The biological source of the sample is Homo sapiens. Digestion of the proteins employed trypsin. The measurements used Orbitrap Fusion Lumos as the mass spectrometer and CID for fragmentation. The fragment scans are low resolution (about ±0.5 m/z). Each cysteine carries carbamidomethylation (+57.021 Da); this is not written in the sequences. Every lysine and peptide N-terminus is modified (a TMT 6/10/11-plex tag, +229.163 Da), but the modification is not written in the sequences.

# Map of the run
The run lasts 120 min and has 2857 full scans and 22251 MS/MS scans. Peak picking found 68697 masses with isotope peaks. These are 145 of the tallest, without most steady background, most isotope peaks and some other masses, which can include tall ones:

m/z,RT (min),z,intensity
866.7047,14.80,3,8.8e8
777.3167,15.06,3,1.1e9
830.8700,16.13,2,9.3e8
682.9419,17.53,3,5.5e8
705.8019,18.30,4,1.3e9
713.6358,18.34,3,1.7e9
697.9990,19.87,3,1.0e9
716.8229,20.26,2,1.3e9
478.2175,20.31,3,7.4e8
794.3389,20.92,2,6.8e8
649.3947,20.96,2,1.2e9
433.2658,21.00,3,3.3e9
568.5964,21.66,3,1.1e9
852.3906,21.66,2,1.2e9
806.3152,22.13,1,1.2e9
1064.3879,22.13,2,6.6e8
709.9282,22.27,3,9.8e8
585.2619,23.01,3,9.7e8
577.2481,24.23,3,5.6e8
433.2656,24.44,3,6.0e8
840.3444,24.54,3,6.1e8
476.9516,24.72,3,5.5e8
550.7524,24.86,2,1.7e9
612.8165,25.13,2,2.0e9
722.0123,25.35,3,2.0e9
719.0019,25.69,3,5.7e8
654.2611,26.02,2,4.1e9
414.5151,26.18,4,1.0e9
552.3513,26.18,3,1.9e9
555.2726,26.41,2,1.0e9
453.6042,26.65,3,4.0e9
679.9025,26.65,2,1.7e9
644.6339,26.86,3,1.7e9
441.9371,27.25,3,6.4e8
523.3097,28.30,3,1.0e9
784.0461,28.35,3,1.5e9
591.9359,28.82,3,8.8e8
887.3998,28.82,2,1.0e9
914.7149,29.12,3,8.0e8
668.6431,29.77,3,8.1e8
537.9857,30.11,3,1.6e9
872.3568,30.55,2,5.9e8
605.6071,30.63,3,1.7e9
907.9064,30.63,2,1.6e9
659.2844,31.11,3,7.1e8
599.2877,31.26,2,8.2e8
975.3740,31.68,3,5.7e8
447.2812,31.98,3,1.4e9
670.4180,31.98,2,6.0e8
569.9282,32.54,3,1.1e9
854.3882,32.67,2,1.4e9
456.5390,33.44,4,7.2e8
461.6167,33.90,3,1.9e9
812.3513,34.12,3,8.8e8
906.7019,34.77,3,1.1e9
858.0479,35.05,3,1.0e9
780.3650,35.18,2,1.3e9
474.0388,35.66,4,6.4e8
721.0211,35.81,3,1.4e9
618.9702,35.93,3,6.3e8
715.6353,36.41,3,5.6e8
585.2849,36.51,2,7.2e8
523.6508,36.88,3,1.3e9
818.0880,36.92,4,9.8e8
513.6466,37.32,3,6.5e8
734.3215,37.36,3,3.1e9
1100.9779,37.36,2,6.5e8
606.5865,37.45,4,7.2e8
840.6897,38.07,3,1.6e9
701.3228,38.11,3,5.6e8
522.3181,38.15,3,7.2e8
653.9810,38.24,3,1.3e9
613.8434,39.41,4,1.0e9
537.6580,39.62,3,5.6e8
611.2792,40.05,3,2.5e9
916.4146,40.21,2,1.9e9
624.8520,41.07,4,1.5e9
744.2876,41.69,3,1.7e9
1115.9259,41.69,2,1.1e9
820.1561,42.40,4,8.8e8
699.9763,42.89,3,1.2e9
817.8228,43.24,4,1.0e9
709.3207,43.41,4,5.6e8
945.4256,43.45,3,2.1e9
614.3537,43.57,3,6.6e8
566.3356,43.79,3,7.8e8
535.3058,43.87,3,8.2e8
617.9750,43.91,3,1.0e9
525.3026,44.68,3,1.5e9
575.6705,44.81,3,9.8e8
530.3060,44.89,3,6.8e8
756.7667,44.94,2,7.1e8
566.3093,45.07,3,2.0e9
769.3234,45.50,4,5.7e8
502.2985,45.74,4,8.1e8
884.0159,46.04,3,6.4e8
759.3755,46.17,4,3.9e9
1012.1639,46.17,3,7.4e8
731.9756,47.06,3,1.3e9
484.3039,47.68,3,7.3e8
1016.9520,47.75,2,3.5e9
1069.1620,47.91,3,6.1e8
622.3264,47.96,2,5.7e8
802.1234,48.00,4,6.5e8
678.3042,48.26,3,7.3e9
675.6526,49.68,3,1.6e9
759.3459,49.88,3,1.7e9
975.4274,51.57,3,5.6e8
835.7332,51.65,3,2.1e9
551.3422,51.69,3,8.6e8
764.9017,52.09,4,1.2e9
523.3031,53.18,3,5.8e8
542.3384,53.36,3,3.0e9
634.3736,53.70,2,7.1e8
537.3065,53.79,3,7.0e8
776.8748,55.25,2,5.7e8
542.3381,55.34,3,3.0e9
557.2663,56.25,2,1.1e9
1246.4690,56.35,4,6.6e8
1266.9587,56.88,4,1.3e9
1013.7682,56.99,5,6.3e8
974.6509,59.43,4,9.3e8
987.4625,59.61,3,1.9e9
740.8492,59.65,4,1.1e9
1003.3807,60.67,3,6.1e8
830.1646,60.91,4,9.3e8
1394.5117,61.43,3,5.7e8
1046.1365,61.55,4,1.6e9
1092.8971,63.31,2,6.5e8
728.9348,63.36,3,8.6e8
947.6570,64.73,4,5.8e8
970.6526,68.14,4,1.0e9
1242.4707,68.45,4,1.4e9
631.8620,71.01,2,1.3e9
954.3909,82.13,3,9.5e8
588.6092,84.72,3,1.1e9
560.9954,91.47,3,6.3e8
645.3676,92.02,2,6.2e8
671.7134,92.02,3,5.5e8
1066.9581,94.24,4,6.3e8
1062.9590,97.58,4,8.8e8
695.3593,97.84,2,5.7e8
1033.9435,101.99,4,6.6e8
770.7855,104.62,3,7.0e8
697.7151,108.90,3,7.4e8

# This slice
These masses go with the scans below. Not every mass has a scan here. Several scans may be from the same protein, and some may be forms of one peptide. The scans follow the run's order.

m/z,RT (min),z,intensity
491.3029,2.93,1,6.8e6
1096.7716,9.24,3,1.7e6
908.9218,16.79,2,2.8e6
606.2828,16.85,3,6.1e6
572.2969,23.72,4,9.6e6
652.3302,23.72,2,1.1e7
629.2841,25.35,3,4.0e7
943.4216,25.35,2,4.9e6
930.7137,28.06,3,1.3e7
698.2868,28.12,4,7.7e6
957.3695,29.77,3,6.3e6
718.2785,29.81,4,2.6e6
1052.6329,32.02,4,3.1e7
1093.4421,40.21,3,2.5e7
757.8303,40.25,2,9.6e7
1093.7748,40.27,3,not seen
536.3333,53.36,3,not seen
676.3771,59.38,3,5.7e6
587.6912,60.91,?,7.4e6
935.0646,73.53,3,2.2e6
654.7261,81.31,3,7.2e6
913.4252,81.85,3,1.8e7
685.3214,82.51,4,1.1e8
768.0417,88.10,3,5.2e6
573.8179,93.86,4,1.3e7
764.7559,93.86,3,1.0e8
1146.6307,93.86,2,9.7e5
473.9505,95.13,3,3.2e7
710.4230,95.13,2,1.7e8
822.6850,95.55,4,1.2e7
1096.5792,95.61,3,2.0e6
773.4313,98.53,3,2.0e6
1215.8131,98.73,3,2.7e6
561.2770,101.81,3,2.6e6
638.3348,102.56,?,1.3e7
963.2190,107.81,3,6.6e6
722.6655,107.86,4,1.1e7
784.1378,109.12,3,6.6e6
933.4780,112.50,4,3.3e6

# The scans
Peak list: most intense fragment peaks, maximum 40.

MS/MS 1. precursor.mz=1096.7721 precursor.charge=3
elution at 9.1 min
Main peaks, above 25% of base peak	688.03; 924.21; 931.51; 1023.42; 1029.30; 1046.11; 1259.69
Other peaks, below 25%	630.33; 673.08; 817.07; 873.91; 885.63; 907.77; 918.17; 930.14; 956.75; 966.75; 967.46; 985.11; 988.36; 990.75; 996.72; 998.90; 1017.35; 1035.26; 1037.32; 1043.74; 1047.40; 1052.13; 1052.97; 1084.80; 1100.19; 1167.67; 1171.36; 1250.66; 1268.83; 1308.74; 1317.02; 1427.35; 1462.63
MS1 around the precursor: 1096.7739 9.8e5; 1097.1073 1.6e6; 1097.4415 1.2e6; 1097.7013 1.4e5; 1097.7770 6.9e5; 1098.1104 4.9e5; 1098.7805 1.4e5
Marked peaks:
m/z 1427.35: y(12)
m/z 1259.69: b(6)
m/z 630.33: b(6)^2
m/z 688.03: b(7)^2 +D
m/z 817.07: b(9)^2 +EE
m/z 873.91: b(10)^2 +N
m/z 931.51: b(11)^2 +D
m/z 988.36: b(12)^2 +N
m/z 1046.11: b(13)^2 +D
m/z 1167.67: b(15)^2 +NE
m/z 1268.83: b(17)^2 +SD
m/z 930.14: b(19)^3 +HD
m/z 1035.26: b(22)^3 +EAD
m/z 1100.19: y(10)-H3PO4
Top hit: EEKREEDEENDNDNESDHDEADS[+79.9663]
Conf.: tentative
Lower-ranked matches: EEKREEDEENDNDNES[+79.9663]DHDEADS (doubtful)
Positional isomers that this scan does not fully resolve.
Protein: Chromatin accessibility complex protein 1 (CHRAC1, Q9NRG0)

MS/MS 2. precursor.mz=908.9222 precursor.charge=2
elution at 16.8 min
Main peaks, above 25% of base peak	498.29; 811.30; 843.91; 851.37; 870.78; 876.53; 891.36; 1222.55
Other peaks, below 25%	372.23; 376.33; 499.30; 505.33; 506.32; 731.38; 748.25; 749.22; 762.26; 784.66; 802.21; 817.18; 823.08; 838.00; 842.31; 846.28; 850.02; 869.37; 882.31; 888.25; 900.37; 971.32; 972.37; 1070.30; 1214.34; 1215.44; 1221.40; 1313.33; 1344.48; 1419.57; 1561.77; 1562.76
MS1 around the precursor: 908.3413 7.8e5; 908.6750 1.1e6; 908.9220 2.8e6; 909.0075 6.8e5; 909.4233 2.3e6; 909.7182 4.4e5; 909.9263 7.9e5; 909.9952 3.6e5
Marked peaks:
m/z 376.33: y(1) +K
m/z 505.33: y(2) +E
m/z 748.25: y(4) +QD
m/z 1221.40: y(9)
m/z 372.23: b(2) +AA
m/z 731.38: y(4)-NH3
m/z 846.28: y(5)-NH3
m/z 498.29: b(4)-H3PO4
m/z 762.26: b(6)-H2O
m/z 971.32: b(9)-H3PO4
m/z 1214.34: b(11)-H3PO4
m/z 499.30: b(4)-H3PO4 13C
m/z 506.32: y(2) 13C
Top hit: AAGS[+79.9663]PSSSDQDEK
Conf.: fairly confident
Protein: Protein PRRC2C (PRRC2C, Q9Y520)

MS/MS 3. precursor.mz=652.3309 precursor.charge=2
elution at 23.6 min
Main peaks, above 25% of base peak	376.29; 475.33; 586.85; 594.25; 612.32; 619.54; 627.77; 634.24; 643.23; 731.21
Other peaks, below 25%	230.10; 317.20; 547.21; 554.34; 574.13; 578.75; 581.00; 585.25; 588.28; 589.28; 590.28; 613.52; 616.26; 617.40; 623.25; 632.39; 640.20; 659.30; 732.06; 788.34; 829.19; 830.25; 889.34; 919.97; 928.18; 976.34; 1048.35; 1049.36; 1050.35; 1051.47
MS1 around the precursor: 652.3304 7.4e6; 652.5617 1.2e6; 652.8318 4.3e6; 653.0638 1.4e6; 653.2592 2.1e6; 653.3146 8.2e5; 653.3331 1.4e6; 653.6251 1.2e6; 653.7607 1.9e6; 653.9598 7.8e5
Marked peaks:
m/z 376.29: y(1) +K
m/z 475.33: y(2) +V
m/z 590.28: y(3) +D
m/z 317.20: b(1) +S
m/z 547.21: b(3) +TE
m/z 829.19: b(5) +S[+79.9663]D
m/z 928.18: b(6) +V
m/z 659.30: y(4)-H3PO4
m/z 788.34: y(5)-H3PO4
m/z 889.34: y(6)-H3PO4
m/z 616.26: b(4)-H3PO4
m/z 731.21: b(5)-H3PO4
m/z 643.23: parent-H2O^2
m/z 732.06: b(5)-H3PO4 13C
Top hit: STES[+79.9663]DVK
Conf.: confident
Protein: Ribosomal biogenesis protein LAS1L (LAS1L, Q9Y4W2)

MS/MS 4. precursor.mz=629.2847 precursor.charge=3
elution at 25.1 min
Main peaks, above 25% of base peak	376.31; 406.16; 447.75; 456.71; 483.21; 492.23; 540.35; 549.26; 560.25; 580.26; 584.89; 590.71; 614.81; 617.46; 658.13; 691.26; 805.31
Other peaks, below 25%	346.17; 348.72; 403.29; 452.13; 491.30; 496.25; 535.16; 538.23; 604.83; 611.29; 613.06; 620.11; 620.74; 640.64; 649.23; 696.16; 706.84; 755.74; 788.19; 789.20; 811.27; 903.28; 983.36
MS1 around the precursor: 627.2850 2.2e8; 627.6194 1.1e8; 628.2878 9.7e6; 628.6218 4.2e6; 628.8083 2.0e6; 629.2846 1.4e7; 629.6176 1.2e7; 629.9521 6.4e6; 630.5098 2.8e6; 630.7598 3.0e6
Marked peaks:
m/z 376.31: y(1) +K
m/z 491.30: y(2) +D
m/z 658.13: y(3) +S[+79.9663]
m/z 903.28: y(5) +NM
m/z 452.13: y(5)^2
m/z 538.23: y(7)^2 +TA
m/z 496.25: b(2) +EH
m/z 348.72: b(4)^2 +EA
m/z 811.27: b(5) +D
m/z 406.16: b(5)^2
m/z 456.71: b(6)^2 +T
m/z 983.36: b(7) +A
m/z 492.23: b(7)^2
m/z 549.26: b(8)^2 +N
m/z 614.81: b(9)^2 +M
m/z 560.25: y(3)-H3PO4
m/z 691.26: y(4)-H3PO4
m/z 346.17: y(4)-H3PO4^2
m/z 805.31: y(5)-H3PO4
m/z 403.29: y(5)-H3PO4^2
m/z 447.75: b(6)-H2O^2
m/z 483.21: b(7)-H2O^2
m/z 540.35: b(8)-H2O^2
m/z 649.23: b(10)-H3PO4^2
m/z 706.84: b(11)-H3PO4^2
m/z 696.16: b(4) or y(10)^2
Top hit: EHEADTANMS[+79.9663]DK
Conf.: confident
Protein: N-alpha-acetyltransferase 15, NatA auxiliary subunit (NAA15, Q9BXJ9)

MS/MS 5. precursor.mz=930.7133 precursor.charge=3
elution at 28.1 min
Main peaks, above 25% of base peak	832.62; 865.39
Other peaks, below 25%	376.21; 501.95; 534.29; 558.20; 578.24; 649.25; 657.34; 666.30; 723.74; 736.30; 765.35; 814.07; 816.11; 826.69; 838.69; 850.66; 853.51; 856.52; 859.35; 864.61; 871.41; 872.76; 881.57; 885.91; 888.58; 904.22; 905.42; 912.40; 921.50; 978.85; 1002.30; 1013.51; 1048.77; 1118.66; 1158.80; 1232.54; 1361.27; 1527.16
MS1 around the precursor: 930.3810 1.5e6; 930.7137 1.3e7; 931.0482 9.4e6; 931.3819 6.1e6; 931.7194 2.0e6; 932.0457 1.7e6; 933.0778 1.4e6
Marked peaks:
m/z 376.21: y(1) +K
m/z 578.24: y(3) +SD
m/z 649.25: y(4) +A
m/z 736.30: y(5) +S
m/z 865.39: y(6) +E
m/z 501.95: y(7)^2 +H
m/z 666.30: y(10)^2 +SEI
m/z 871.41: y(13)^2 +DT[+79.9663]D
m/z 838.69: b(11)^2
m/z 657.34: y(10)-H2O^2
m/z 885.91: b(12)-H2O^2
m/z 978.85: b(14)-H3PO4^2
Top hit: QRGS[+79.9663]ET[+79.9663]DT[+79.9663]DSEIHESASDK
Conf.: tentative
Lower-ranked matches: QRGS[+79.9663]ET[+79.9663]DTDS[+79.9663]EIHESASDK (doubtful)
Positional isomers that this scan does not fully resolve.
Protein: Protein PRRC2C (PRRC2C, Q9Y520)

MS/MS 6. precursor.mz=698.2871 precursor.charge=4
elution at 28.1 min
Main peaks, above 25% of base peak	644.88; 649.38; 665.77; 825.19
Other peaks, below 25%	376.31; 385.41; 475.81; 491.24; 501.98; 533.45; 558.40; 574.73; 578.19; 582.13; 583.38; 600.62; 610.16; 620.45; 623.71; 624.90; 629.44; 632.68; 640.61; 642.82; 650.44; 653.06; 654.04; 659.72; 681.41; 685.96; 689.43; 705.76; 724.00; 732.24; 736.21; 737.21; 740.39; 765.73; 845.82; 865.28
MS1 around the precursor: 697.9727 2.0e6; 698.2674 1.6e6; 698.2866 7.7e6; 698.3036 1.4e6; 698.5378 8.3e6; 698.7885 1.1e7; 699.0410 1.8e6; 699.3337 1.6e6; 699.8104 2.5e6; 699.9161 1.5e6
Marked peaks:
m/z 491.24: y(2) +DK
m/z 578.19: y(3) +S
m/z 649.38: y(4) +A
m/z 736.21: y(5) +S
m/z 865.28: y(6) +E
m/z 558.40: y(8)^2 +IH
m/z 475.81: b(6)-H3PO4^2
m/z 623.71: b(8)-H3PO4^2
m/z 681.41: b(9)-H3PO4^2
m/z 845.82: b(12)-H3PO4^2
m/z 610.16: b(13)-H3PO4^3
m/z 653.06: b(14)-H3PO4^3
m/z 650.44: y(4) 13C
m/z 737.21: y(5) 13C
Top hit: QRGS[+79.9663]ET[+79.9663]DT[+79.9663]DSEIHESASDK
Conf.: tentative
Lower-ranked matches: QRGS[+79.9663]ET[+79.9663]DTDS[+79.9663]EIHESASDK (tentative)
Positional isomers that this scan does not fully resolve.
Protein: Protein PRRC2C (PRRC2C, Q9Y520)

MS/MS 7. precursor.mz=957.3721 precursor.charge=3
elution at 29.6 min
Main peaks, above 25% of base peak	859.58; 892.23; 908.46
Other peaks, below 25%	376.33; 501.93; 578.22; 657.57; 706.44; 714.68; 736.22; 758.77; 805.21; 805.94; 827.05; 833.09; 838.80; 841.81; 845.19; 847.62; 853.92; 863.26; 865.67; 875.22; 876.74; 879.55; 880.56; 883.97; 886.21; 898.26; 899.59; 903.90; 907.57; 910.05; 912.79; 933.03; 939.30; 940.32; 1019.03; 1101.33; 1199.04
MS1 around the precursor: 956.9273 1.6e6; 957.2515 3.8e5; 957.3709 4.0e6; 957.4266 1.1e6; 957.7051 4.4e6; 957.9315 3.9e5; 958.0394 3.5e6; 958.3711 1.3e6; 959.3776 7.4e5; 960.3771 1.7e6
Marked peaks:
m/z 376.33: y(1) +K
m/z 865.67: y(6)
m/z 501.93: y(7)^2 +H
m/z 706.44: y(10)^2 +S[+79.9663]EI
m/z 853.92: y(12)^2 +T[+79.9663]D
m/z 657.57: y(10)-H3PO4^2
m/z 886.21: b(12)-H3PO4^2
Top hit: QRGS[+79.9663]ET[+79.9663]DT[+79.9663]DS[+79.9663]EIHESASDK
Conf.: fairly confident
Protein: Protein PRRC2C (PRRC2C, Q9Y520)

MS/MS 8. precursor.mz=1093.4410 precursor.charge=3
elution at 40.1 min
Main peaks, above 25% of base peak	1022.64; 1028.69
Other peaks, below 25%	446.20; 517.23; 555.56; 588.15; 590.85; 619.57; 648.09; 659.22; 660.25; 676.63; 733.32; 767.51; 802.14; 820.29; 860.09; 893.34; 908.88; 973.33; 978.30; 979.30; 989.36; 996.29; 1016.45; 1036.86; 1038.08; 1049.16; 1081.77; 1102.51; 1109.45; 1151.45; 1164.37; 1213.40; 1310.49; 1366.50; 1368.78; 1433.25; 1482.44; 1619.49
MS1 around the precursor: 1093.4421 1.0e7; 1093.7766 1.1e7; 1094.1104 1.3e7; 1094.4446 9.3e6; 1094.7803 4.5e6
Marked peaks:
m/z 733.32: y(7)
m/z 588.15: b(4)
m/z 659.22: b(5) +A
m/z 1109.45: b(9)
m/z 555.56: b(9)^2
m/z 619.57: b(11)^2 +AG
m/z 676.63: b(13)^2 +GG
m/z 860.09: b(16)^2 +LS[+79.9663]S
m/z 1213.40: y(24)-H3PO4^2
m/z 660.25: b(5) 13C
Top hit: SEAAAPHTDAGGGLS[+79.9663]SDEEEGTS[+79.9663]SQ[+0.9840]AEAAR
Conf.: leaning
Protein: DNA repair protein complementing XP-C cells (XPC, Q01831), if the peptide is right

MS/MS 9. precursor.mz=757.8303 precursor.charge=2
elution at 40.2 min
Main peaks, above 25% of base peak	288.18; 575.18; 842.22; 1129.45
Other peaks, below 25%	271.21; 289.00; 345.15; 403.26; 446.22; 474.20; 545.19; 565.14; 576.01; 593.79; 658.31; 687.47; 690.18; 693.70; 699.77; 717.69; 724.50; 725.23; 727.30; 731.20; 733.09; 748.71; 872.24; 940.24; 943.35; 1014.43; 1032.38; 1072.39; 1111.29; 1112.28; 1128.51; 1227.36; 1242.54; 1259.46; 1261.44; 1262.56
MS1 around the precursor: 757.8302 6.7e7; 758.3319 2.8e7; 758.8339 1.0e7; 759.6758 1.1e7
Marked peaks:
m/z 288.18: y(2) +LR
m/z 403.26: y(3) +D
m/z 575.18: y(5) +GD
m/z 690.18: y(6) +D
m/z 345.15: b(1) +D
m/z 474.20: b(2) +E
m/z 545.19: b(3) +A
m/z 658.31: b(4) +L
m/z 940.24: b(6) +S[+79.9663]D
m/z 1112.28: b(8) +GD
m/z 1227.36: b(9) +D
m/z 271.21: y(2)-NH3
m/z 872.24: y(8)-H3PO4
m/z 943.35: y(9)-H3PO4
m/z 1072.39: y(10)-H3PO4
m/z 727.30: b(5)-H3PO4
m/z 842.22: b(6)-H3PO4
m/z 1014.43: b(8)-H3PO4
m/z 1129.45: b(9)-H3PO4
m/z 1242.54: b(10)-H3PO4
m/z 446.22: a(2)
m/z 748.71: parent-H2O^2
m/z 576.01: y(5) 13C
Top hit: DEALS[+79.9663]DGDDLR
Conf.: confident
Protein: DNA repair protein complementing XP-C cells (XPC, Q01831)

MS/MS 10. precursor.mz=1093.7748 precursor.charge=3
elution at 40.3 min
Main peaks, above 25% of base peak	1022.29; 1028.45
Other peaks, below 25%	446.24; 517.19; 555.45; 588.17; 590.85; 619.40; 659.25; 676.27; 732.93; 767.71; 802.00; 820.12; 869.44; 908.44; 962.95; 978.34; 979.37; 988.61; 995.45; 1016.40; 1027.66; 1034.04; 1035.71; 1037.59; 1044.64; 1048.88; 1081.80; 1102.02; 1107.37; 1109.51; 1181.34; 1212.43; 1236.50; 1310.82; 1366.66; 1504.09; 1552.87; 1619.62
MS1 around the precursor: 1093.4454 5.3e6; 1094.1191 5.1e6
Marked peaks:
m/z 588.17: b(4)
m/z 659.25: b(5) +A
m/z 1109.51: b(9)
m/z 590.85: b(10)^2 +A
m/z 619.40: b(11)^2 +G
m/z 676.27: b(13)^2 +GG
m/z 732.93: b(14)^2 +L
m/z 1022.29: b(18)^2
m/z 1212.43: y(24)-H3PO4^2
m/z 908.44: b(17)-H3PO4^2
m/z 1037.59: b(19)-H3PO4^2
m/z 1102.02: b(20)-H3PO4^2
Top hit: SEAAAPHTDAGGGLS[+79.9663]S[+79.9663]DEEEGTSSQAEAAR picked at isotope +2
Conf.: leaning
Lower-ranked matches: SEAAAPHTDAGGGLSSDEEEGTS[+79.9663]S[+79.9663]QAEAAR picked at isotope +2 (doubtful); SEAAAPHTDAGGGLSSDEEEGTS[+79.9663]S[+79.9663]Q[+0.9840]AEAAR picked at isotope +1 (doubtful)
Protein: DNA repair protein complementing XP-C cells (XPC, Q01831), if the peptide is right

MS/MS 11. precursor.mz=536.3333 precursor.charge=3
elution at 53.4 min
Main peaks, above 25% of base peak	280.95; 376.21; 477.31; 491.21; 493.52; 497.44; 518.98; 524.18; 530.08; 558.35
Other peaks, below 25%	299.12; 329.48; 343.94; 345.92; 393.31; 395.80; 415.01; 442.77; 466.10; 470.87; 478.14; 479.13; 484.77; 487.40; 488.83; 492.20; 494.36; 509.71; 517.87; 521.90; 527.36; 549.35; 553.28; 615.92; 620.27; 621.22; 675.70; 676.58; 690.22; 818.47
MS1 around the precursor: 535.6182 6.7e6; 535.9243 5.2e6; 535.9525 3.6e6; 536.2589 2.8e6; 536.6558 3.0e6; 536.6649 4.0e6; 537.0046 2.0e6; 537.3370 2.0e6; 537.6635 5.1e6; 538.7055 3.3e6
Marked peaks: nothing assigned
Top hit: not identified

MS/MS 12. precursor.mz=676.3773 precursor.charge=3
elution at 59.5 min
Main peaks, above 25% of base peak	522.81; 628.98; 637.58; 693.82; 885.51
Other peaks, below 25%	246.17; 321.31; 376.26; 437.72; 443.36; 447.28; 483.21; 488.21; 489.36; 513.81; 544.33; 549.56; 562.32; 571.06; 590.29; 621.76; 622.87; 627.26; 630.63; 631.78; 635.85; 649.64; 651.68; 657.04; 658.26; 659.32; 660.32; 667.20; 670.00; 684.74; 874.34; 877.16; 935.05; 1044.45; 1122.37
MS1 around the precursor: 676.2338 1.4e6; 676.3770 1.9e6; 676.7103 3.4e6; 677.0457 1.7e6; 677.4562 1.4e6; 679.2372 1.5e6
Marked peaks:
m/z 376.26: y(1) +K
m/z 447.28: y(2) +A
m/z 544.33: y(3) +P
m/z 321.31: y(4)^2 +P
m/z 885.51: y(6) +PF
m/z 443.36: y(6)^2
m/z 437.72: b(4)^2
m/z 488.21: b(5)^2 +T
m/z 522.81: b(6)-H3PO4^2
m/z 693.82: b(8)^2 or b(9)-H3PO4^2
Top hit: KASETS[+79.9663]PFPPAK
Conf.: confident
Protein: Protein CUSTOS (CUSTOS, Q96C57)

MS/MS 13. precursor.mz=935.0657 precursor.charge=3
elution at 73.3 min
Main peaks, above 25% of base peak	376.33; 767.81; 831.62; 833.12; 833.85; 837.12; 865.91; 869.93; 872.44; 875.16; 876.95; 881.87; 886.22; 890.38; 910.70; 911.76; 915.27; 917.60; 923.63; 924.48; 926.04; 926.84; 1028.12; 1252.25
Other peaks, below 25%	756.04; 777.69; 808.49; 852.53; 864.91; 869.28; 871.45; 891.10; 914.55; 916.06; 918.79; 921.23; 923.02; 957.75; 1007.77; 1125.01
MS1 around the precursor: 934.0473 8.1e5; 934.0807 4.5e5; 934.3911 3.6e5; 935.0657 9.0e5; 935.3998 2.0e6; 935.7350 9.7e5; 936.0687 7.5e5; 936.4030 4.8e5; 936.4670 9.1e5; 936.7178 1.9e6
Marked peaks: nothing assigned
Top hit: no peptide assigned

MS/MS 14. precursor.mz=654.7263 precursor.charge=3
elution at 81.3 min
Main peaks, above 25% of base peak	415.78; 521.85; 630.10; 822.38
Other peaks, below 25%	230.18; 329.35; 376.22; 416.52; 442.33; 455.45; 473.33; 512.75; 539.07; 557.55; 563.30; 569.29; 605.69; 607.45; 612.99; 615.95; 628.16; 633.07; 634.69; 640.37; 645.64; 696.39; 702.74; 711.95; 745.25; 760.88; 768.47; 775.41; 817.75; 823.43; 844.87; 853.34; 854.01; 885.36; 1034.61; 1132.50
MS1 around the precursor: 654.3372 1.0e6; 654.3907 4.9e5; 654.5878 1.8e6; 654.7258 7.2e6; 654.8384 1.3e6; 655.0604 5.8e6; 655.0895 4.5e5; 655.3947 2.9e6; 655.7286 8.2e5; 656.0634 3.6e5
Marked peaks:
m/z 376.22: y(1) +K
m/z 473.33: y(2) +P
m/z 415.78: y(3)^2 +K
m/z 521.85: y(5)^2 +PD
m/z 760.88: y(9)^2
m/z 329.35: b(1) +V
m/z 442.33: b(2) +I
m/z 640.37: b(4) +PT
m/z 1132.50: b(8)
m/z 563.30: y(6)-H3PO4^2
m/z 612.99: y(7)-H3PO4^2
m/z 711.95: y(9)-H3PO4^2
m/z 768.47: y(10)-H3PO4^2
m/z 822.38: b(6)-H3PO4
m/z 1034.61: b(8)-H3PO4
m/z 696.39: b(9)-H3PO4^2
m/z 823.43: b(6)-H3PO4 13C
Top hit: VIPTVT[+79.9663]PDKPK
Conf.: confident
Protein: Zinc finger protein 318 (ZNF318, Q5VUA4)

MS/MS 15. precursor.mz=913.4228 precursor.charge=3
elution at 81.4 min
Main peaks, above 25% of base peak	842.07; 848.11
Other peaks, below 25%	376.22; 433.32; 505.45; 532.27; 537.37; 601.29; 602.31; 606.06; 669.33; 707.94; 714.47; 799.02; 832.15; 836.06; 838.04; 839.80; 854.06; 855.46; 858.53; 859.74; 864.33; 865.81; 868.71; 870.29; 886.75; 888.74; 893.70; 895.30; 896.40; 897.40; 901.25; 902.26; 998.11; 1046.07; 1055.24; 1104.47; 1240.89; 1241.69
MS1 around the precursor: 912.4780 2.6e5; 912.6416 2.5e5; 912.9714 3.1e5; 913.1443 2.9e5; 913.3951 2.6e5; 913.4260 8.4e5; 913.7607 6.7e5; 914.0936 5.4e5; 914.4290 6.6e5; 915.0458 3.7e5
Marked peaks:
m/z 376.22: y(1) +K
m/z 433.32: y(2) +G
m/z 532.27: y(3) +V
m/z 669.33: y(4) +H
m/z 537.37: y(8)^2
m/z 707.94: y(11)^2 +SSS[+79.9663]
m/z 858.53: b(6)
m/z 1104.47: b(19)-H3PO4^2
Top hit: HTFSGVAS[+79.9663]VESSS[+79.9663]GEAFHVGK
Conf.: doubtful
Lower-ranked matches: HTFS[+79.9663]GVASVESSS[+79.9663]GEAFHVGK (doubtful); HTFSGVAS[+79.9663]VES[+79.9663]SSGEAFHVGK (doubtful); HT[+79.9663]FSGVASVESSS[+79.9663]GEAFHVGK (doubtful)
Positional isomers that this scan does not fully resolve.
Protein: Alpha-2-HS-glycoprotein (AHSG, P12763, Bos taurus), a common contaminant, if the peptide is right

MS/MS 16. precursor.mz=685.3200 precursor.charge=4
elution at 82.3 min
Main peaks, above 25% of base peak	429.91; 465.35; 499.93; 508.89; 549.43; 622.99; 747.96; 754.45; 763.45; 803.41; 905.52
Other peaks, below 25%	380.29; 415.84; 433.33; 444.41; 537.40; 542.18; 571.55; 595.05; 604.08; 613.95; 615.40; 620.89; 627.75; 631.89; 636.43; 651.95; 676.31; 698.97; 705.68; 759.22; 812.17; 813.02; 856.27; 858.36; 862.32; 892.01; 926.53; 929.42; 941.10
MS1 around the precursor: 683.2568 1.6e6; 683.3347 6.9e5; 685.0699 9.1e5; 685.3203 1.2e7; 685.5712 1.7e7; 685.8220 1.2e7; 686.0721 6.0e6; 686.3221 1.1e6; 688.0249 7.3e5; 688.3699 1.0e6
Marked peaks:
m/z 433.33: y(2) +GK
m/z 444.41: y(6)^2
m/z 537.40: y(8)^2 +GE
m/z 620.89: y(9)^2 +S[+79.9663]
m/z 747.96: y(11)^2 +SS[+79.9663]
m/z 905.52: y(14)^2 +SVE
m/z 604.08: y(14)^3
m/z 941.10: y(15)^2 +A
m/z 615.40: b(3) +HTF
m/z 759.22: b(5) +SG
m/z 380.29: b(5)^2
m/z 858.36: b(6) +V
m/z 429.91: b(6)^2
m/z 929.42: b(7) +A
m/z 465.35: b(7)^2
m/z 622.99: b(10)^2 +SVE
m/z 926.53: b(15)^2
m/z 698.97: y(11)-H3PO4^2
m/z 892.01: y(15)-H3PO4^2
m/z 613.95: b(10)-H2O^2
m/z 508.89: b(8)^2 or y(7)^2
m/z 862.32: b(14)^2 or y(13)^2
Top hit: HTFSGVASVESS[+79.9663]S[+79.9663]GEAFHVGK
Conf.: tentative
Lower-ranked matches: HTFSGVASVES[+79.9663]SS[+79.9663]GEAFHVGK (doubtful); HTFSGVASVES[+79.9663]S[+79.9663]SGEAFHVGK (doubtful); HTFSGVAS[+79.9663]VESSS[+79.9663]GEAFHVGK (doubtful)
Positional isomers that this scan does not fully resolve.
Protein: Alpha-2-HS-glycoprotein (AHSG, P12763, Bos taurus), a common contaminant

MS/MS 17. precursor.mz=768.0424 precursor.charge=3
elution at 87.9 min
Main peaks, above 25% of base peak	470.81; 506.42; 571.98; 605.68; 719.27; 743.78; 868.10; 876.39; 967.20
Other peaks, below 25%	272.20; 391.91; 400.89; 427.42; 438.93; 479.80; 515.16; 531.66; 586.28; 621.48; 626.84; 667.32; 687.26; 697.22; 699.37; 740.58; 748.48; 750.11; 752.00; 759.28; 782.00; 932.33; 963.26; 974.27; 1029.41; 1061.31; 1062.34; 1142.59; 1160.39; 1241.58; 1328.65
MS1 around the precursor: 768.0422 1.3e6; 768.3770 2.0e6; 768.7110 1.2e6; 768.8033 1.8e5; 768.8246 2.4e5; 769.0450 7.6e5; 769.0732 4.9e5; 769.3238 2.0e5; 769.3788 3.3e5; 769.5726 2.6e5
Marked peaks:
m/z 272.20: y(2) +PR
m/z 974.27: y(8)
m/z 1061.31: y(9) +S
m/z 1160.39: y(10) +V
m/z 752.00: y(14)^2
m/z 586.28: b(3) +MPQ
m/z 699.37: b(4) +L
m/z 400.89: b(5)^2 +T
m/z 479.80: b(7)^2 +AS
m/z 1029.41: b(8) +A
m/z 1142.59: b(9) +I
m/z 1241.58: b(10) +V
m/z 621.48: b(10)^2
m/z 1328.65: b(11) +S
m/z 782.00: b(13)^2 +PH
m/z 868.10: b(15)^2 +GD
m/z 932.33: b(16)^2 +E
m/z 876.39: y(8)-H3PO4
m/z 667.32: y(13)-H3PO4^2
m/z 967.20: b(17)-H3PO4^2
m/z 438.93: y(3) or y(8)-H3PO4^2
m/z 531.66: y(9)^2 or y(10)-H3PO4^2
m/z 571.98: b(9)^2 or y(10)-H2O^2
Top hit: MPQLTASAIVSPHGDES[+79.9663]PR
Conf.: confident
Protein: TAF6-like RNA polymerase II p300/CBP-associated factor-associated factor 65 kDa subunit 6L (TAF6L, Q9Y6J9)

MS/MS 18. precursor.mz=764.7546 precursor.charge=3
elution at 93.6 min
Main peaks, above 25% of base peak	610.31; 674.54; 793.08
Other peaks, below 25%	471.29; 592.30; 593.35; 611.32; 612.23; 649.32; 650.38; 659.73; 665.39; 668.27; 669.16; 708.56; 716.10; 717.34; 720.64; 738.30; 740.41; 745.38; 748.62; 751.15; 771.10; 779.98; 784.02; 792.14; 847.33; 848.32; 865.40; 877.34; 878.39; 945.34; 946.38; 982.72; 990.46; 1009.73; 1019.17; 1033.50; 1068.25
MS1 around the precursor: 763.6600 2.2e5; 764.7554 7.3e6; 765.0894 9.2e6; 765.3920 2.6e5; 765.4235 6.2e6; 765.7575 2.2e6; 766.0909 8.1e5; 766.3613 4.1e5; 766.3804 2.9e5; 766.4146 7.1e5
Marked peaks:
m/z 610.31: y(6)
m/z 945.34: y(9) +PGT[+79.9663]
m/z 708.56: y(11)^2 +IK
m/z 877.34: b(7)
m/z 674.54: b(9)^2 +IK
m/z 847.33: y(9)-H3PO4
m/z 659.73: y(11)-H3PO4^2
m/z 793.08: b(12)-H3PO4^2
m/z 611.32: y(6) 13C
m/z 878.39: b(7) 13C
m/z 946.38: y(9) 13C
Top hit: AFGSGIDIKPGT[+79.9663]PPIAGR
Conf.: confident
Protein: Protein PRRC2C (PRRC2C, Q9Y520)

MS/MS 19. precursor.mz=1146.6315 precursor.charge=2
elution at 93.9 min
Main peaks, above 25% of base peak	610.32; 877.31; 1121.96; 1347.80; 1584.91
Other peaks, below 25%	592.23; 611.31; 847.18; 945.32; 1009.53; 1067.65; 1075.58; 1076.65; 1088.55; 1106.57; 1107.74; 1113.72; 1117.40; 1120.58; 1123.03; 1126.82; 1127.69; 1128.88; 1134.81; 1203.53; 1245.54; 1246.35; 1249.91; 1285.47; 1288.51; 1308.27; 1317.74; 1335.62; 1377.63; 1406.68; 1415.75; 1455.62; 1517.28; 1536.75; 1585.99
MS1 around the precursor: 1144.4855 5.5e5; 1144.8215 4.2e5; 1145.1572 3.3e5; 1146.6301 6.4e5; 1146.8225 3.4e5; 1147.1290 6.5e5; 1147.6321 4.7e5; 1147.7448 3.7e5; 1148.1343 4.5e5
Same neutral mass as scan 18, at another charge and at about the same time. Shared peaks include that scan's b(7), y(6) and y(9).
Marked peaks:
m/z 610.32: y(6)
m/z 945.32: y(9) +PGT[+79.9663]
m/z 1415.75: y(11) +IK
m/z 877.31: b(7)
m/z 1347.80: b(9) +IK
m/z 1317.74: y(11)-H3PO4
m/z 1584.91: b(12)-H3PO4
m/z 611.31: y(6) 13C
m/z 1585.99: b(12)-H3PO4 13C
Top hit: AFGSGIDIKPGT[+79.9663]PPIAGR
Conf.: tentative
Protein: Protein PRRC2C (PRRC2C, Q9Y520), if the peptide is right

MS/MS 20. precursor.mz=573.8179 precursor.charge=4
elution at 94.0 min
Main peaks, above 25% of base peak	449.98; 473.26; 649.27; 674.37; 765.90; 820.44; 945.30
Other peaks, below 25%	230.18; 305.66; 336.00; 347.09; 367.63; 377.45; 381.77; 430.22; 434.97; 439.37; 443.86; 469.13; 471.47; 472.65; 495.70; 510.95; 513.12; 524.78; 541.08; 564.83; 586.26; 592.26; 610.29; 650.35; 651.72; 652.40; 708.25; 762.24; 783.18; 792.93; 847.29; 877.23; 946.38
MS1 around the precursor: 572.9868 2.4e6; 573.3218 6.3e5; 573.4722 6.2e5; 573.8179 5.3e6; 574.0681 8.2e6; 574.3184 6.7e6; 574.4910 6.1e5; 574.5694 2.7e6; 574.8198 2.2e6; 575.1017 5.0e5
The same neutral mass as scan 18, in a different charge state and at about the same time. The peaks in common include that scan's b(7), b(9)^2, y(6), y(9) and y(11)^2.
Marked peaks:
m/z 513.12: y(5)
m/z 610.29: y(6) +P
m/z 305.66: y(6)^2
m/z 945.30: y(9) +PGT[+79.9663]
m/z 473.26: y(9)^2
m/z 651.72: y(10)^2 +K
m/z 708.25: y(11)^2 +I
m/z 765.90: y(12)^2 +D
m/z 510.95: y(12)^3
m/z 649.27: b(5)
m/z 762.24: b(6) +I
m/z 381.77: b(6)^2
m/z 877.23: b(7) +D
m/z 495.70: b(8)^2 +I
m/z 674.37: b(9)^2 +K
m/z 347.09: y(7)-H3PO4^2
m/z 847.29: y(9)-H3PO4
m/z 430.22: b(2)-H2O
m/z 792.93: b(12)-H3PO4^2
m/z 650.35: b(5) 13C
Top hit: AFGSGIDIKPGT[+79.9663]PPIAGR
Conf.: confident
Protein: Protein PRRC2C (PRRC2C, Q9Y520)

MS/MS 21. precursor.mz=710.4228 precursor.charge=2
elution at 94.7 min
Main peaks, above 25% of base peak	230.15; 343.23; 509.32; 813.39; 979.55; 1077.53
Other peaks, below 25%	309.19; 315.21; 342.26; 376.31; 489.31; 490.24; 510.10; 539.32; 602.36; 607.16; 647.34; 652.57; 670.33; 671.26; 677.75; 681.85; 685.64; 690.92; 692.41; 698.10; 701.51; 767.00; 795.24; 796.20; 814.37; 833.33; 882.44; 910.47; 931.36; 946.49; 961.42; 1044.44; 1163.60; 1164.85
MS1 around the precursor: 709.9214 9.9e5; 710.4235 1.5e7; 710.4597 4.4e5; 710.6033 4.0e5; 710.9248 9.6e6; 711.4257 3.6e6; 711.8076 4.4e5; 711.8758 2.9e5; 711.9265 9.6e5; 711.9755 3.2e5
Marked peaks:
m/z 376.31: y(1) +K
m/z 489.31: y(2) +L
m/z 602.36: y(3) +I
m/z 813.39: y(5) +PN
m/z 1077.53: y(7) +PS[+79.9663]
m/z 539.32: y(7)^2
m/z 343.23: b(1) +I
m/z 607.16: b(3) +PS[+79.9663]
m/z 931.36: b(6) +PNI
m/z 1044.44: b(7) +L
m/z 882.44: y(6)-H3PO4
m/z 979.55: y(7)-H3PO4
m/z 490.24: y(7)-H3PO4^2
m/z 509.32: b(3)-H3PO4
m/z 833.33: b(6)-H3PO4
m/z 946.49: b(7)-H3PO4
m/z 315.21: a(1)
m/z 701.51: parent-H2O^2
m/z 814.37: y(5) 13C
Top hit: IPS[+79.9663]PNILK
Conf.: confident
Protein: Zinc finger protein 318 (ZNF318, Q5VUA4)

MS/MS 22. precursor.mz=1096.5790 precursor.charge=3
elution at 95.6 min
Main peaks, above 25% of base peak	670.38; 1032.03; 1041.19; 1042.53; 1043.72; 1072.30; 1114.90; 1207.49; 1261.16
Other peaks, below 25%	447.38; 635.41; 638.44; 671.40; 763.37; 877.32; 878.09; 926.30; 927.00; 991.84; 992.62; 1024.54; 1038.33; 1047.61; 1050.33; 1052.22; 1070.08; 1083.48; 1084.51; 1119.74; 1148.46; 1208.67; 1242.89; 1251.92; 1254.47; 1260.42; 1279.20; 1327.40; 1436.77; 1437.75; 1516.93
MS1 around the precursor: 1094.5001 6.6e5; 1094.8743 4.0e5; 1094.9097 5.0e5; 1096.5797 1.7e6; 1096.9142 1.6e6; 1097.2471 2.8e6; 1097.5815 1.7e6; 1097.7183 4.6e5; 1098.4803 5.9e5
Marked peaks:
m/z 447.38: y(2) +AK
m/z 635.41: y(4) +ST
m/z 763.37: y(5) +Q
m/z 1207.49: y(9)
m/z 1436.77: y(11) +TQ
m/z 1119.74: y(18)^2
m/z 1148.46: y(19)^2 +G
m/z 1260.42: y(21)^2 +PQ
m/z 926.30: b(12)^2
m/z 1041.19: b(14)^2 +TQ
m/z 1114.90: b(15)^2 +F
m/z 1327.40: b(19)^2
m/z 1042.53: y(8)-H2O
m/z 670.38: b(2)-H3PO4
m/z 638.44: b(8)-H3PO4^2
m/z 877.32: b(12)-H3PO4^2
m/z 991.84: b(14)-H3PO4^2
m/z 1032.03: b(14)-H2O^2
m/z 671.40: b(2)-H3PO4 13C
m/z 1208.67: y(9) 13C
m/z 1437.75: y(11) 13C
Top hit: KT[+79.9663]PQGPPEIYSDTQFPSLQSTAK
Conf.: fairly confident
Protein: Protein CDV3 homolog (CDV3, Q9UKY7)

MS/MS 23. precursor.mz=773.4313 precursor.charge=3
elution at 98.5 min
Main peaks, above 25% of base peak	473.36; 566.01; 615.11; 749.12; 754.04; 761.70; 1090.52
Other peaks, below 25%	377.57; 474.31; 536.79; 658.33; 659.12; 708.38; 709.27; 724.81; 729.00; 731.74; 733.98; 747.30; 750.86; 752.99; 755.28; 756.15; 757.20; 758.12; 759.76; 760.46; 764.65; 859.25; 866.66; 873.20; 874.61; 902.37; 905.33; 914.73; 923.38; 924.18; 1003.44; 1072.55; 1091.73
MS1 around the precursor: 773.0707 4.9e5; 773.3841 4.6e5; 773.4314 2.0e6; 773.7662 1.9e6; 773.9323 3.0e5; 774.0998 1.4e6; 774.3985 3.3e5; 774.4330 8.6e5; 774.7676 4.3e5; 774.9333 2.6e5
Marked peaks:
m/z 473.36: y(2) +PK
m/z 615.11: y(9)^2
m/z 658.33: y(10)^2 +S
m/z 709.27: y(11)^2 +T
m/z 902.37: b(8)
m/z 1003.44: b(9) +T
m/z 1090.52: b(10) +S
m/z 566.01: y(9)-H3PO4^2
m/z 759.76: y(13)-H3PO4^2
m/z 1072.55: b(10)-H2O
m/z 536.79: b(10)-H2O^2
m/z 733.98: b(14)-H3PO4^2
m/z 874.61: b(17)-H3PO4^2
m/z 923.38: b(17)^2 or b(18)-H3PO4^2
m/z 474.31: y(2) 13C
Top hit: ALSSGGSITSPPLS[+79.9663]PALPK
Conf.: fairly confident
Protein: GRB10-interacting GYF protein 2 (GIGYF2, Q6Y7W6)

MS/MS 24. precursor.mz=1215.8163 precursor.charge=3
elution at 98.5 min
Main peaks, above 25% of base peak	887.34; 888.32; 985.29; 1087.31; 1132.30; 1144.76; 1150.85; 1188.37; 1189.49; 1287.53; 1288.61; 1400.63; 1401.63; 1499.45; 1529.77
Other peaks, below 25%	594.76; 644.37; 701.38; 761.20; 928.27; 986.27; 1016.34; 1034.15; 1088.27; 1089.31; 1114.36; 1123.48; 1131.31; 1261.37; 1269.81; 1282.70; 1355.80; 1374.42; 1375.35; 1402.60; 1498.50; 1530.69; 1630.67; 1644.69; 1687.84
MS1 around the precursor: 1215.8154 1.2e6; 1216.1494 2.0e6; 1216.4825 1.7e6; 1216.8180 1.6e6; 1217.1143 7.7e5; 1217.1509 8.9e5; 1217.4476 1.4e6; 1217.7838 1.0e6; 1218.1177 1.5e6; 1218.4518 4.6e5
Marked peaks:
m/z 761.20: y(7)
m/z 928.27: y(8) +S[+79.9663]
m/z 985.29: y(9) +G
m/z 1114.36: y(10) +E
m/z 1123.48: y(19)^2
m/z 1089.31: b(7)
m/z 1188.37: b(8) +V
m/z 594.76: b(8)^2
m/z 1287.53: b(9) +V
m/z 644.37: b(9)^2
m/z 1400.63: b(10) +I
m/z 1529.77: b(11) +E
m/z 1644.69: b(12) +D
m/z 887.34: y(9)-H3PO4
m/z 1016.34: y(10)-H3PO4
m/z 1087.31: y(11)-H3PO4
m/z 1498.50: y(14)-H3PO4
m/z 1630.67: b(27)-H3PO4^2
m/z 888.32: y(9)-H3PO4 13C
m/z 986.27: y(9) 13C
m/z 1088.27: y(11)-H3PO4 13C
m/z 1189.49: b(8) 13C
m/z 1288.61: b(9) 13C
m/z 1401.63: b(10) 13C
m/z 1530.69: b(11) 13C
Top hit: LEDEEEDVVIEDFEEDS[+79.9663]EAEGS[+79.9663]GGEDDIR
Conf.: fairly confident
Protein: Telomerase-binding protein EST1A (SMG6, Q86US8)

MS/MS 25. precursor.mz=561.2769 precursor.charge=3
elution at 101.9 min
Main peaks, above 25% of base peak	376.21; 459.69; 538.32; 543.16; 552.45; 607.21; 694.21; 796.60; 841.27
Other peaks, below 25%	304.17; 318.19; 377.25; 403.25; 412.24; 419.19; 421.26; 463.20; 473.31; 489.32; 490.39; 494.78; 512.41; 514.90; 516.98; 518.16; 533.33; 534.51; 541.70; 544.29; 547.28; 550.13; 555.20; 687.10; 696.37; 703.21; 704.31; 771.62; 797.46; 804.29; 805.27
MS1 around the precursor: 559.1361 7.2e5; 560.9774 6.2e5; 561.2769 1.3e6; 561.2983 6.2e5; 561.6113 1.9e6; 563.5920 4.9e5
Marked peaks:
m/z 489.32: y(9)-H3PO4^2
m/z 304.17: y(5)^2 or b(3)^2
m/z 494.78: y(8)^2 or b(6)^2
m/z 538.32: y(9)^2 or b(7)^2
m/z 607.21: y(5) or b(3)
m/z 694.21: y(6) or b(4)
m/z 841.27: y(7) or b(5)
Top hit: TLYSFFSPS[+79.9663]PAR
Conf.: leaning
Lower-ranked matches: TLYSFFS[+79.9663]PSPAR (doubtful)
Positional isomers that this scan does not fully resolve.
Protein: Uracil-DNA glycosylase (UNG, P13051)

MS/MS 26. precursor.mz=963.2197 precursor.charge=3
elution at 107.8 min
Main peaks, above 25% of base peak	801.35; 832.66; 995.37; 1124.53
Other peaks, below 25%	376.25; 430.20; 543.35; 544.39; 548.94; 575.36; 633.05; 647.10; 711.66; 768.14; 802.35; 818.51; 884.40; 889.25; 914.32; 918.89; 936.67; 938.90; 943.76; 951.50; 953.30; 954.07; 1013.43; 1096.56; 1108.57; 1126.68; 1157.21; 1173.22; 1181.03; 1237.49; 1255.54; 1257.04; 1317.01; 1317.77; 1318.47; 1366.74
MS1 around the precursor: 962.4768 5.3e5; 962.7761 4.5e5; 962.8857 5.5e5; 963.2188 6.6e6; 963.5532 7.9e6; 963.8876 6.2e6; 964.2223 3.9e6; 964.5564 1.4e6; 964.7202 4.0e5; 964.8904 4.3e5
Marked peaks:
m/z 376.25: y(1) +K
m/z 575.36: y(3) +QA
m/z 801.35: y(5) +PE
m/z 1124.53: y(15)^2
m/z 1173.22: y(16)^2 +P
m/z 543.35: b(3) +SLL
m/z 1096.56: b(6) +PVK
m/z 548.94: b(6)^2
m/z 647.10: b(8)^2 +PV
m/z 711.66: b(9)^2 +E
m/z 768.14: b(10)^2 +I
m/z 832.66: b(11)^2 +E
m/z 889.25: b(12)^2 +I
m/z 954.07: b(13)^2 +E
m/z 1157.21: b(16)^2 +T[+79.9663]PE
m/z 884.40: y(6)-H3PO4
m/z 1013.43: y(7)-H3PO4
m/z 1126.68: y(8)-H3PO4
m/z 1255.54: y(9)-H3PO4
m/z 995.37: b(14)-H3PO4^2
m/z 1108.57: b(16)-H3PO4^2
m/z 544.39: b(3) 13C
m/z 802.35: y(5) 13C
Top hit: SLLPVKPVEIEIET[+79.9663]PEQAK
Conf.: confident
Protein: DNA repair protein complementing XP-C cells (XPC, Q01831)

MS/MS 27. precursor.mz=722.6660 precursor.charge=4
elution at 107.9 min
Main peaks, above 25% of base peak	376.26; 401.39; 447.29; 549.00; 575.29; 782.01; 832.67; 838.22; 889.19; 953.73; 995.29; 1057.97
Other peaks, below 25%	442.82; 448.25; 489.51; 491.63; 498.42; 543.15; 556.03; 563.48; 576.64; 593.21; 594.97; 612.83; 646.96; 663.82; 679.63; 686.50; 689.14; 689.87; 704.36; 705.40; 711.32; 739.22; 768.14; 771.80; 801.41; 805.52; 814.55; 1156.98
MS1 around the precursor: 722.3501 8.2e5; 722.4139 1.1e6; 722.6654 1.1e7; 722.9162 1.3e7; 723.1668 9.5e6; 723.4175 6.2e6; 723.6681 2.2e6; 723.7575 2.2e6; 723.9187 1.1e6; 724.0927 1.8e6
The same neutral mass as scan 26, in a different charge state and at about the same time. The peaks in common include scan 26's b(10)^2, b(11)^2, b(12)^2, b(13)^2, b(16)^2, y(1), y(3) and y(5).
Marked peaks:
m/z 376.26: y(1) +K
m/z 447.29: y(2) +A
m/z 575.29: y(3) +Q
m/z 704.36: y(4) +E
m/z 801.41: y(5) +P
m/z 401.39: y(5)^2
m/z 491.63: y(6)^2 +T[+79.9663]
m/z 612.83: y(8)^2 +IE
m/z 549.00: b(6)^2
m/z 646.96: b(8)^2 +PV
m/z 768.14: b(10)^2 +EI
m/z 832.67: b(11)^2 +E
m/z 889.19: b(12)^2 +I
m/z 953.73: b(13)^2 +E
m/z 1156.98: b(16)^2 +T[+79.9663]PE
m/z 442.82: y(6)-H3PO4^2
m/z 995.29: b(14)-H3PO4^2
m/z 711.32: b(9)^2 or y(14)-H2O^3
m/z 448.25: y(2) 13C
Top hit: SLLPVKPVEIEIET[+79.9663]PEQAK
Conf.: confident
Protein: DNA repair protein complementing XP-C cells (XPC, Q01831)

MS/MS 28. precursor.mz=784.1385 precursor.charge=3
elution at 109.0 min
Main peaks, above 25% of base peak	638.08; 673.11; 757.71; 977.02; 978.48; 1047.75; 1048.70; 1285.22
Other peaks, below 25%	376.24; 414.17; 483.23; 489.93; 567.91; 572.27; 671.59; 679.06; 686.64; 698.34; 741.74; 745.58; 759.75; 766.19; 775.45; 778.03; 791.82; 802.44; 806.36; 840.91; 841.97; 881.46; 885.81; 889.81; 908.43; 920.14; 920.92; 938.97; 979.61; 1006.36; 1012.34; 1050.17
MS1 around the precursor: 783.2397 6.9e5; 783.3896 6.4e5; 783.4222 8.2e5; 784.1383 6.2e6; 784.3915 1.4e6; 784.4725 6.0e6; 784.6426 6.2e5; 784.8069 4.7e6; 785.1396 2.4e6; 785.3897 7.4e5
Marked peaks:
m/z 376.24: y(1) +K
m/z 572.27: y(3) +PV
m/z 671.59: y(4) +V
m/z 881.46: y(6) +PI
m/z 978.48: y(7) +P
m/z 489.93: y(7)^2
m/z 567.91: y(8)^2 +R
m/z 673.11: y(10)^2 +PI
m/z 806.36: y(13)^2 +GPI
m/z 841.97: y(14)^2 +A
m/z 885.81: y(15)^2 +S
m/z 414.17: b(2) +AL
m/z 1006.36: b(8)
m/z 920.14: y(16)-H3PO4^2
m/z 977.02: y(17)-H3PO4^2
m/z 483.23: b(3)-H3PO4
m/z 698.34: b(6)-H3PO4
m/z 908.43: b(8)-H3PO4
m/z 638.08: b(11)-H3PO4^2
m/z 791.82: b(14)-H3PO4^2
m/z 938.97: b(17)-H3PO4^2
m/z 686.64: b(12)-H3PO4^2 or b(11)^2
m/z 840.91: b(15)-H3PO4^2 or b(14)^2
m/z 979.61: y(7) 13C
Top hit: ALS[+79.9663]SAGPIPIRPPIVPVK
Conf.: leaning
Lower-ranked matches: ALSS[+79.9663]AGPIPIRPPIVPVK (doubtful)
Positional isomers that this scan does not fully resolve.
Protein: Protein MTSS 2 (MTSS2, Q765P7)

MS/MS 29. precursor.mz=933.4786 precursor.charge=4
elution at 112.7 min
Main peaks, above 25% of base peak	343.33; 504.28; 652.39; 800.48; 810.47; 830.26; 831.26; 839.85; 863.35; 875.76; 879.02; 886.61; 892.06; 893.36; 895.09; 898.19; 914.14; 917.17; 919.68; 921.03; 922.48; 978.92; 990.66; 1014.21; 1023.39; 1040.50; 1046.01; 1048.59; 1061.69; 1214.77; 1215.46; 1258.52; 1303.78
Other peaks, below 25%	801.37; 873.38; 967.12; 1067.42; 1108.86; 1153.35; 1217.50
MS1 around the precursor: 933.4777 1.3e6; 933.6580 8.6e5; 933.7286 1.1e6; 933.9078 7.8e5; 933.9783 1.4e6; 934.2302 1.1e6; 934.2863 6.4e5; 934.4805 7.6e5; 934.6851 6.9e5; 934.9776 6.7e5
Marked peaks:
m/z 1023.39: y(16)^2
m/z 1214.77: y(20)^2
m/z 810.47: y(20)^3
m/z 1258.52: y(21)^2 +S
m/z 1303.78: b(10)
m/z 895.09: y(14)-H3PO4^2
m/z 914.14: b(16)-H2O^2
Top hit: FPSNLEVEASPQASSAEVNAS[+79.9663]PLWNLAHVK
Conf.: tentative
Lower-ranked matches: FPSNLEVEASPQASS[+79.9663]AEVNASPLWNLAHVK (doubtful)
Positional isomers that this scan does not fully resolve.
Protein: STAGA complex 65 subunit gamma (SUPT7L, O94864), if the peptide is right

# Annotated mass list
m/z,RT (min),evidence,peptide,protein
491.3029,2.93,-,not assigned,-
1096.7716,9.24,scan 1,EEKREEDEENDNDNESDHDEADS[+79.9663] (site uncertain),CHRAC1
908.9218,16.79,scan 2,AAGS[+79.9663]PSSSDQDEK,PRRC2C
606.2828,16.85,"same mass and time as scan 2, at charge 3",AAGS[+79.9663]PSSSDQDEK,PRRC2C
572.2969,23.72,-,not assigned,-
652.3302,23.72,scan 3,STES[+79.9663]DVK,LAS1L
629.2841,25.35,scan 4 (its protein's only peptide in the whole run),EHEADTANMS[+79.9663]DK,NAA15 (rests on one peptide)
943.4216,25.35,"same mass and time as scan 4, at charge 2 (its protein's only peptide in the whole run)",EHEADTANMS[+79.9663]DK,NAA15 (rests on one peptide)
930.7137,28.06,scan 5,QRGS[+79.9663]ET[+79.9663]DT[+79.9663]DSEIHESASDK (site uncertain),PRRC2C
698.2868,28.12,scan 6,QRGS[+79.9663]ET[+79.9663]DT[+79.9663]DSEIHESASDK (site uncertain),PRRC2C
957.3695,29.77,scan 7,QRGS[+79.9663]ET[+79.9663]DT[+79.9663]DS[+79.9663]EIHESASDK,PRRC2C
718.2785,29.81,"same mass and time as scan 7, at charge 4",QRGS[+79.9663]ET[+79.9663]DT[+79.9663]DS[+79.9663]EIHESASDK,PRRC2C
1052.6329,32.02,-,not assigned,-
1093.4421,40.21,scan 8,SEAAAPHTDAGGGLS[+79.9663]SDEEEGTS[+79.9663]SQ[+0.9840]AEAAR (uncertain),"XPC, if the peptide is right"
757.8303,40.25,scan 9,DEALS[+79.9663]DGDDLR,XPC
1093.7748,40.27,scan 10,SEAAAPHTDAGGGLS[+79.9663]S[+79.9663]DEEEGTSSQAEAAR picked at isotope +2 (uncertain),"XPC, if the peptide is right"
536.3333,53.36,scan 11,not assigned,-
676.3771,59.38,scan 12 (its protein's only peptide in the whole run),KASETS[+79.9663]PFPPAK,CUSTOS (rests on one peptide)
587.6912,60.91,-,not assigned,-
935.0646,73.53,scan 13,not assigned,-
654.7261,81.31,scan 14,VIPTVT[+79.9663]PDKPK,ZNF318
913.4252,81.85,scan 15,HTFSGVAS[+79.9663]VESSS[+79.9663]GEAFHVGK (only a guess),"AHSG of Bos taurus, a contaminant, if the peptide is right"
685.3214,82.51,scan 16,HTFSGVASVESS[+79.9663]S[+79.9663]GEAFHVGK (site uncertain),"AHSG of Bos taurus, a contaminant"
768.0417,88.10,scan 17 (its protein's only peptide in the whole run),MPQLTASAIVSPHGDES[+79.9663]PR,TAF6L (rests on one peptide)
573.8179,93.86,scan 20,AFGSGIDIKPGT[+79.9663]PPIAGR,PRRC2C
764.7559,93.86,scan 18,AFGSGIDIKPGT[+79.9663]PPIAGR,PRRC2C
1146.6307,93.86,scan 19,AFGSGIDIKPGT[+79.9663]PPIAGR (uncertain),"PRRC2C, if the peptide is right"
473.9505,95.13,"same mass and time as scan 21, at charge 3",IPS[+79.9663]PNILK,ZNF318
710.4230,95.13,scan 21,IPS[+79.9663]PNILK,ZNF318
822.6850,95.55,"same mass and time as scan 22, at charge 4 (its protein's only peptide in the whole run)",KT[+79.9663]PQGPPEIYSDTQFPSLQSTAK,CDV3 (rests on one peptide)
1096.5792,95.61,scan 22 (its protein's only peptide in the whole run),KT[+79.9663]PQGPPEIYSDTQFPSLQSTAK,CDV3 (rests on one peptide)
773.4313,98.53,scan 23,ALSSGGSITSPPLS[+79.9663]PALPK,GIGYF2
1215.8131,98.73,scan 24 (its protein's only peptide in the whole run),LEDEEEDVVIEDFEEDS[+79.9663]EAEGS[+79.9663]GGEDDIR,SMG6 (rests on one peptide)
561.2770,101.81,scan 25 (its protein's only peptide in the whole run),TLYSFFSPS[+79.9663]PAR (site uncertain),UNG (rests on one peptide)
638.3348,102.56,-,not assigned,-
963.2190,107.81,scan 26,SLLPVKPVEIEIET[+79.9663]PEQAK,XPC
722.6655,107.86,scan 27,SLLPVKPVEIEIET[+79.9663]PEQAK,XPC
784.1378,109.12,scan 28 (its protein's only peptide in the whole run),ALS[+79.9663]SAGPIPIRPPIVPVK (site uncertain),MTSS2 (rests on one peptide)
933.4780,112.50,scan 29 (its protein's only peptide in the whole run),FPSNLEVEASPQASSAEVNAS[+79.9663]PLWNLAHVK (uncertain),"SUPT7L, if the peptide is right (rests on one peptide)"

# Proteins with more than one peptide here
- Scans 2, 5, 6, 7, 18 and 20: 3 peptides of Protein PRRC2C (PRRC2C, Q9Y520). These scans cover residues 184-196, 1260-1278 and 2662-2679 of its 2896 residues. Scan 19 may belong here too.
- Scans 9, 26 and 27: 2 peptides of DNA repair protein complementing XP-C cells (XPC, Q01831). These scans cover residues 90-100 and 156-174 of its 940 residues. Scans 8 and 10 may belong here too.
- Scans 14 and 21: 2 peptides of Zinc finger protein 318 (ZNF318, Q5VUA4). These scans cover residues 837-847 and 2099-2106 of its 2279 residues.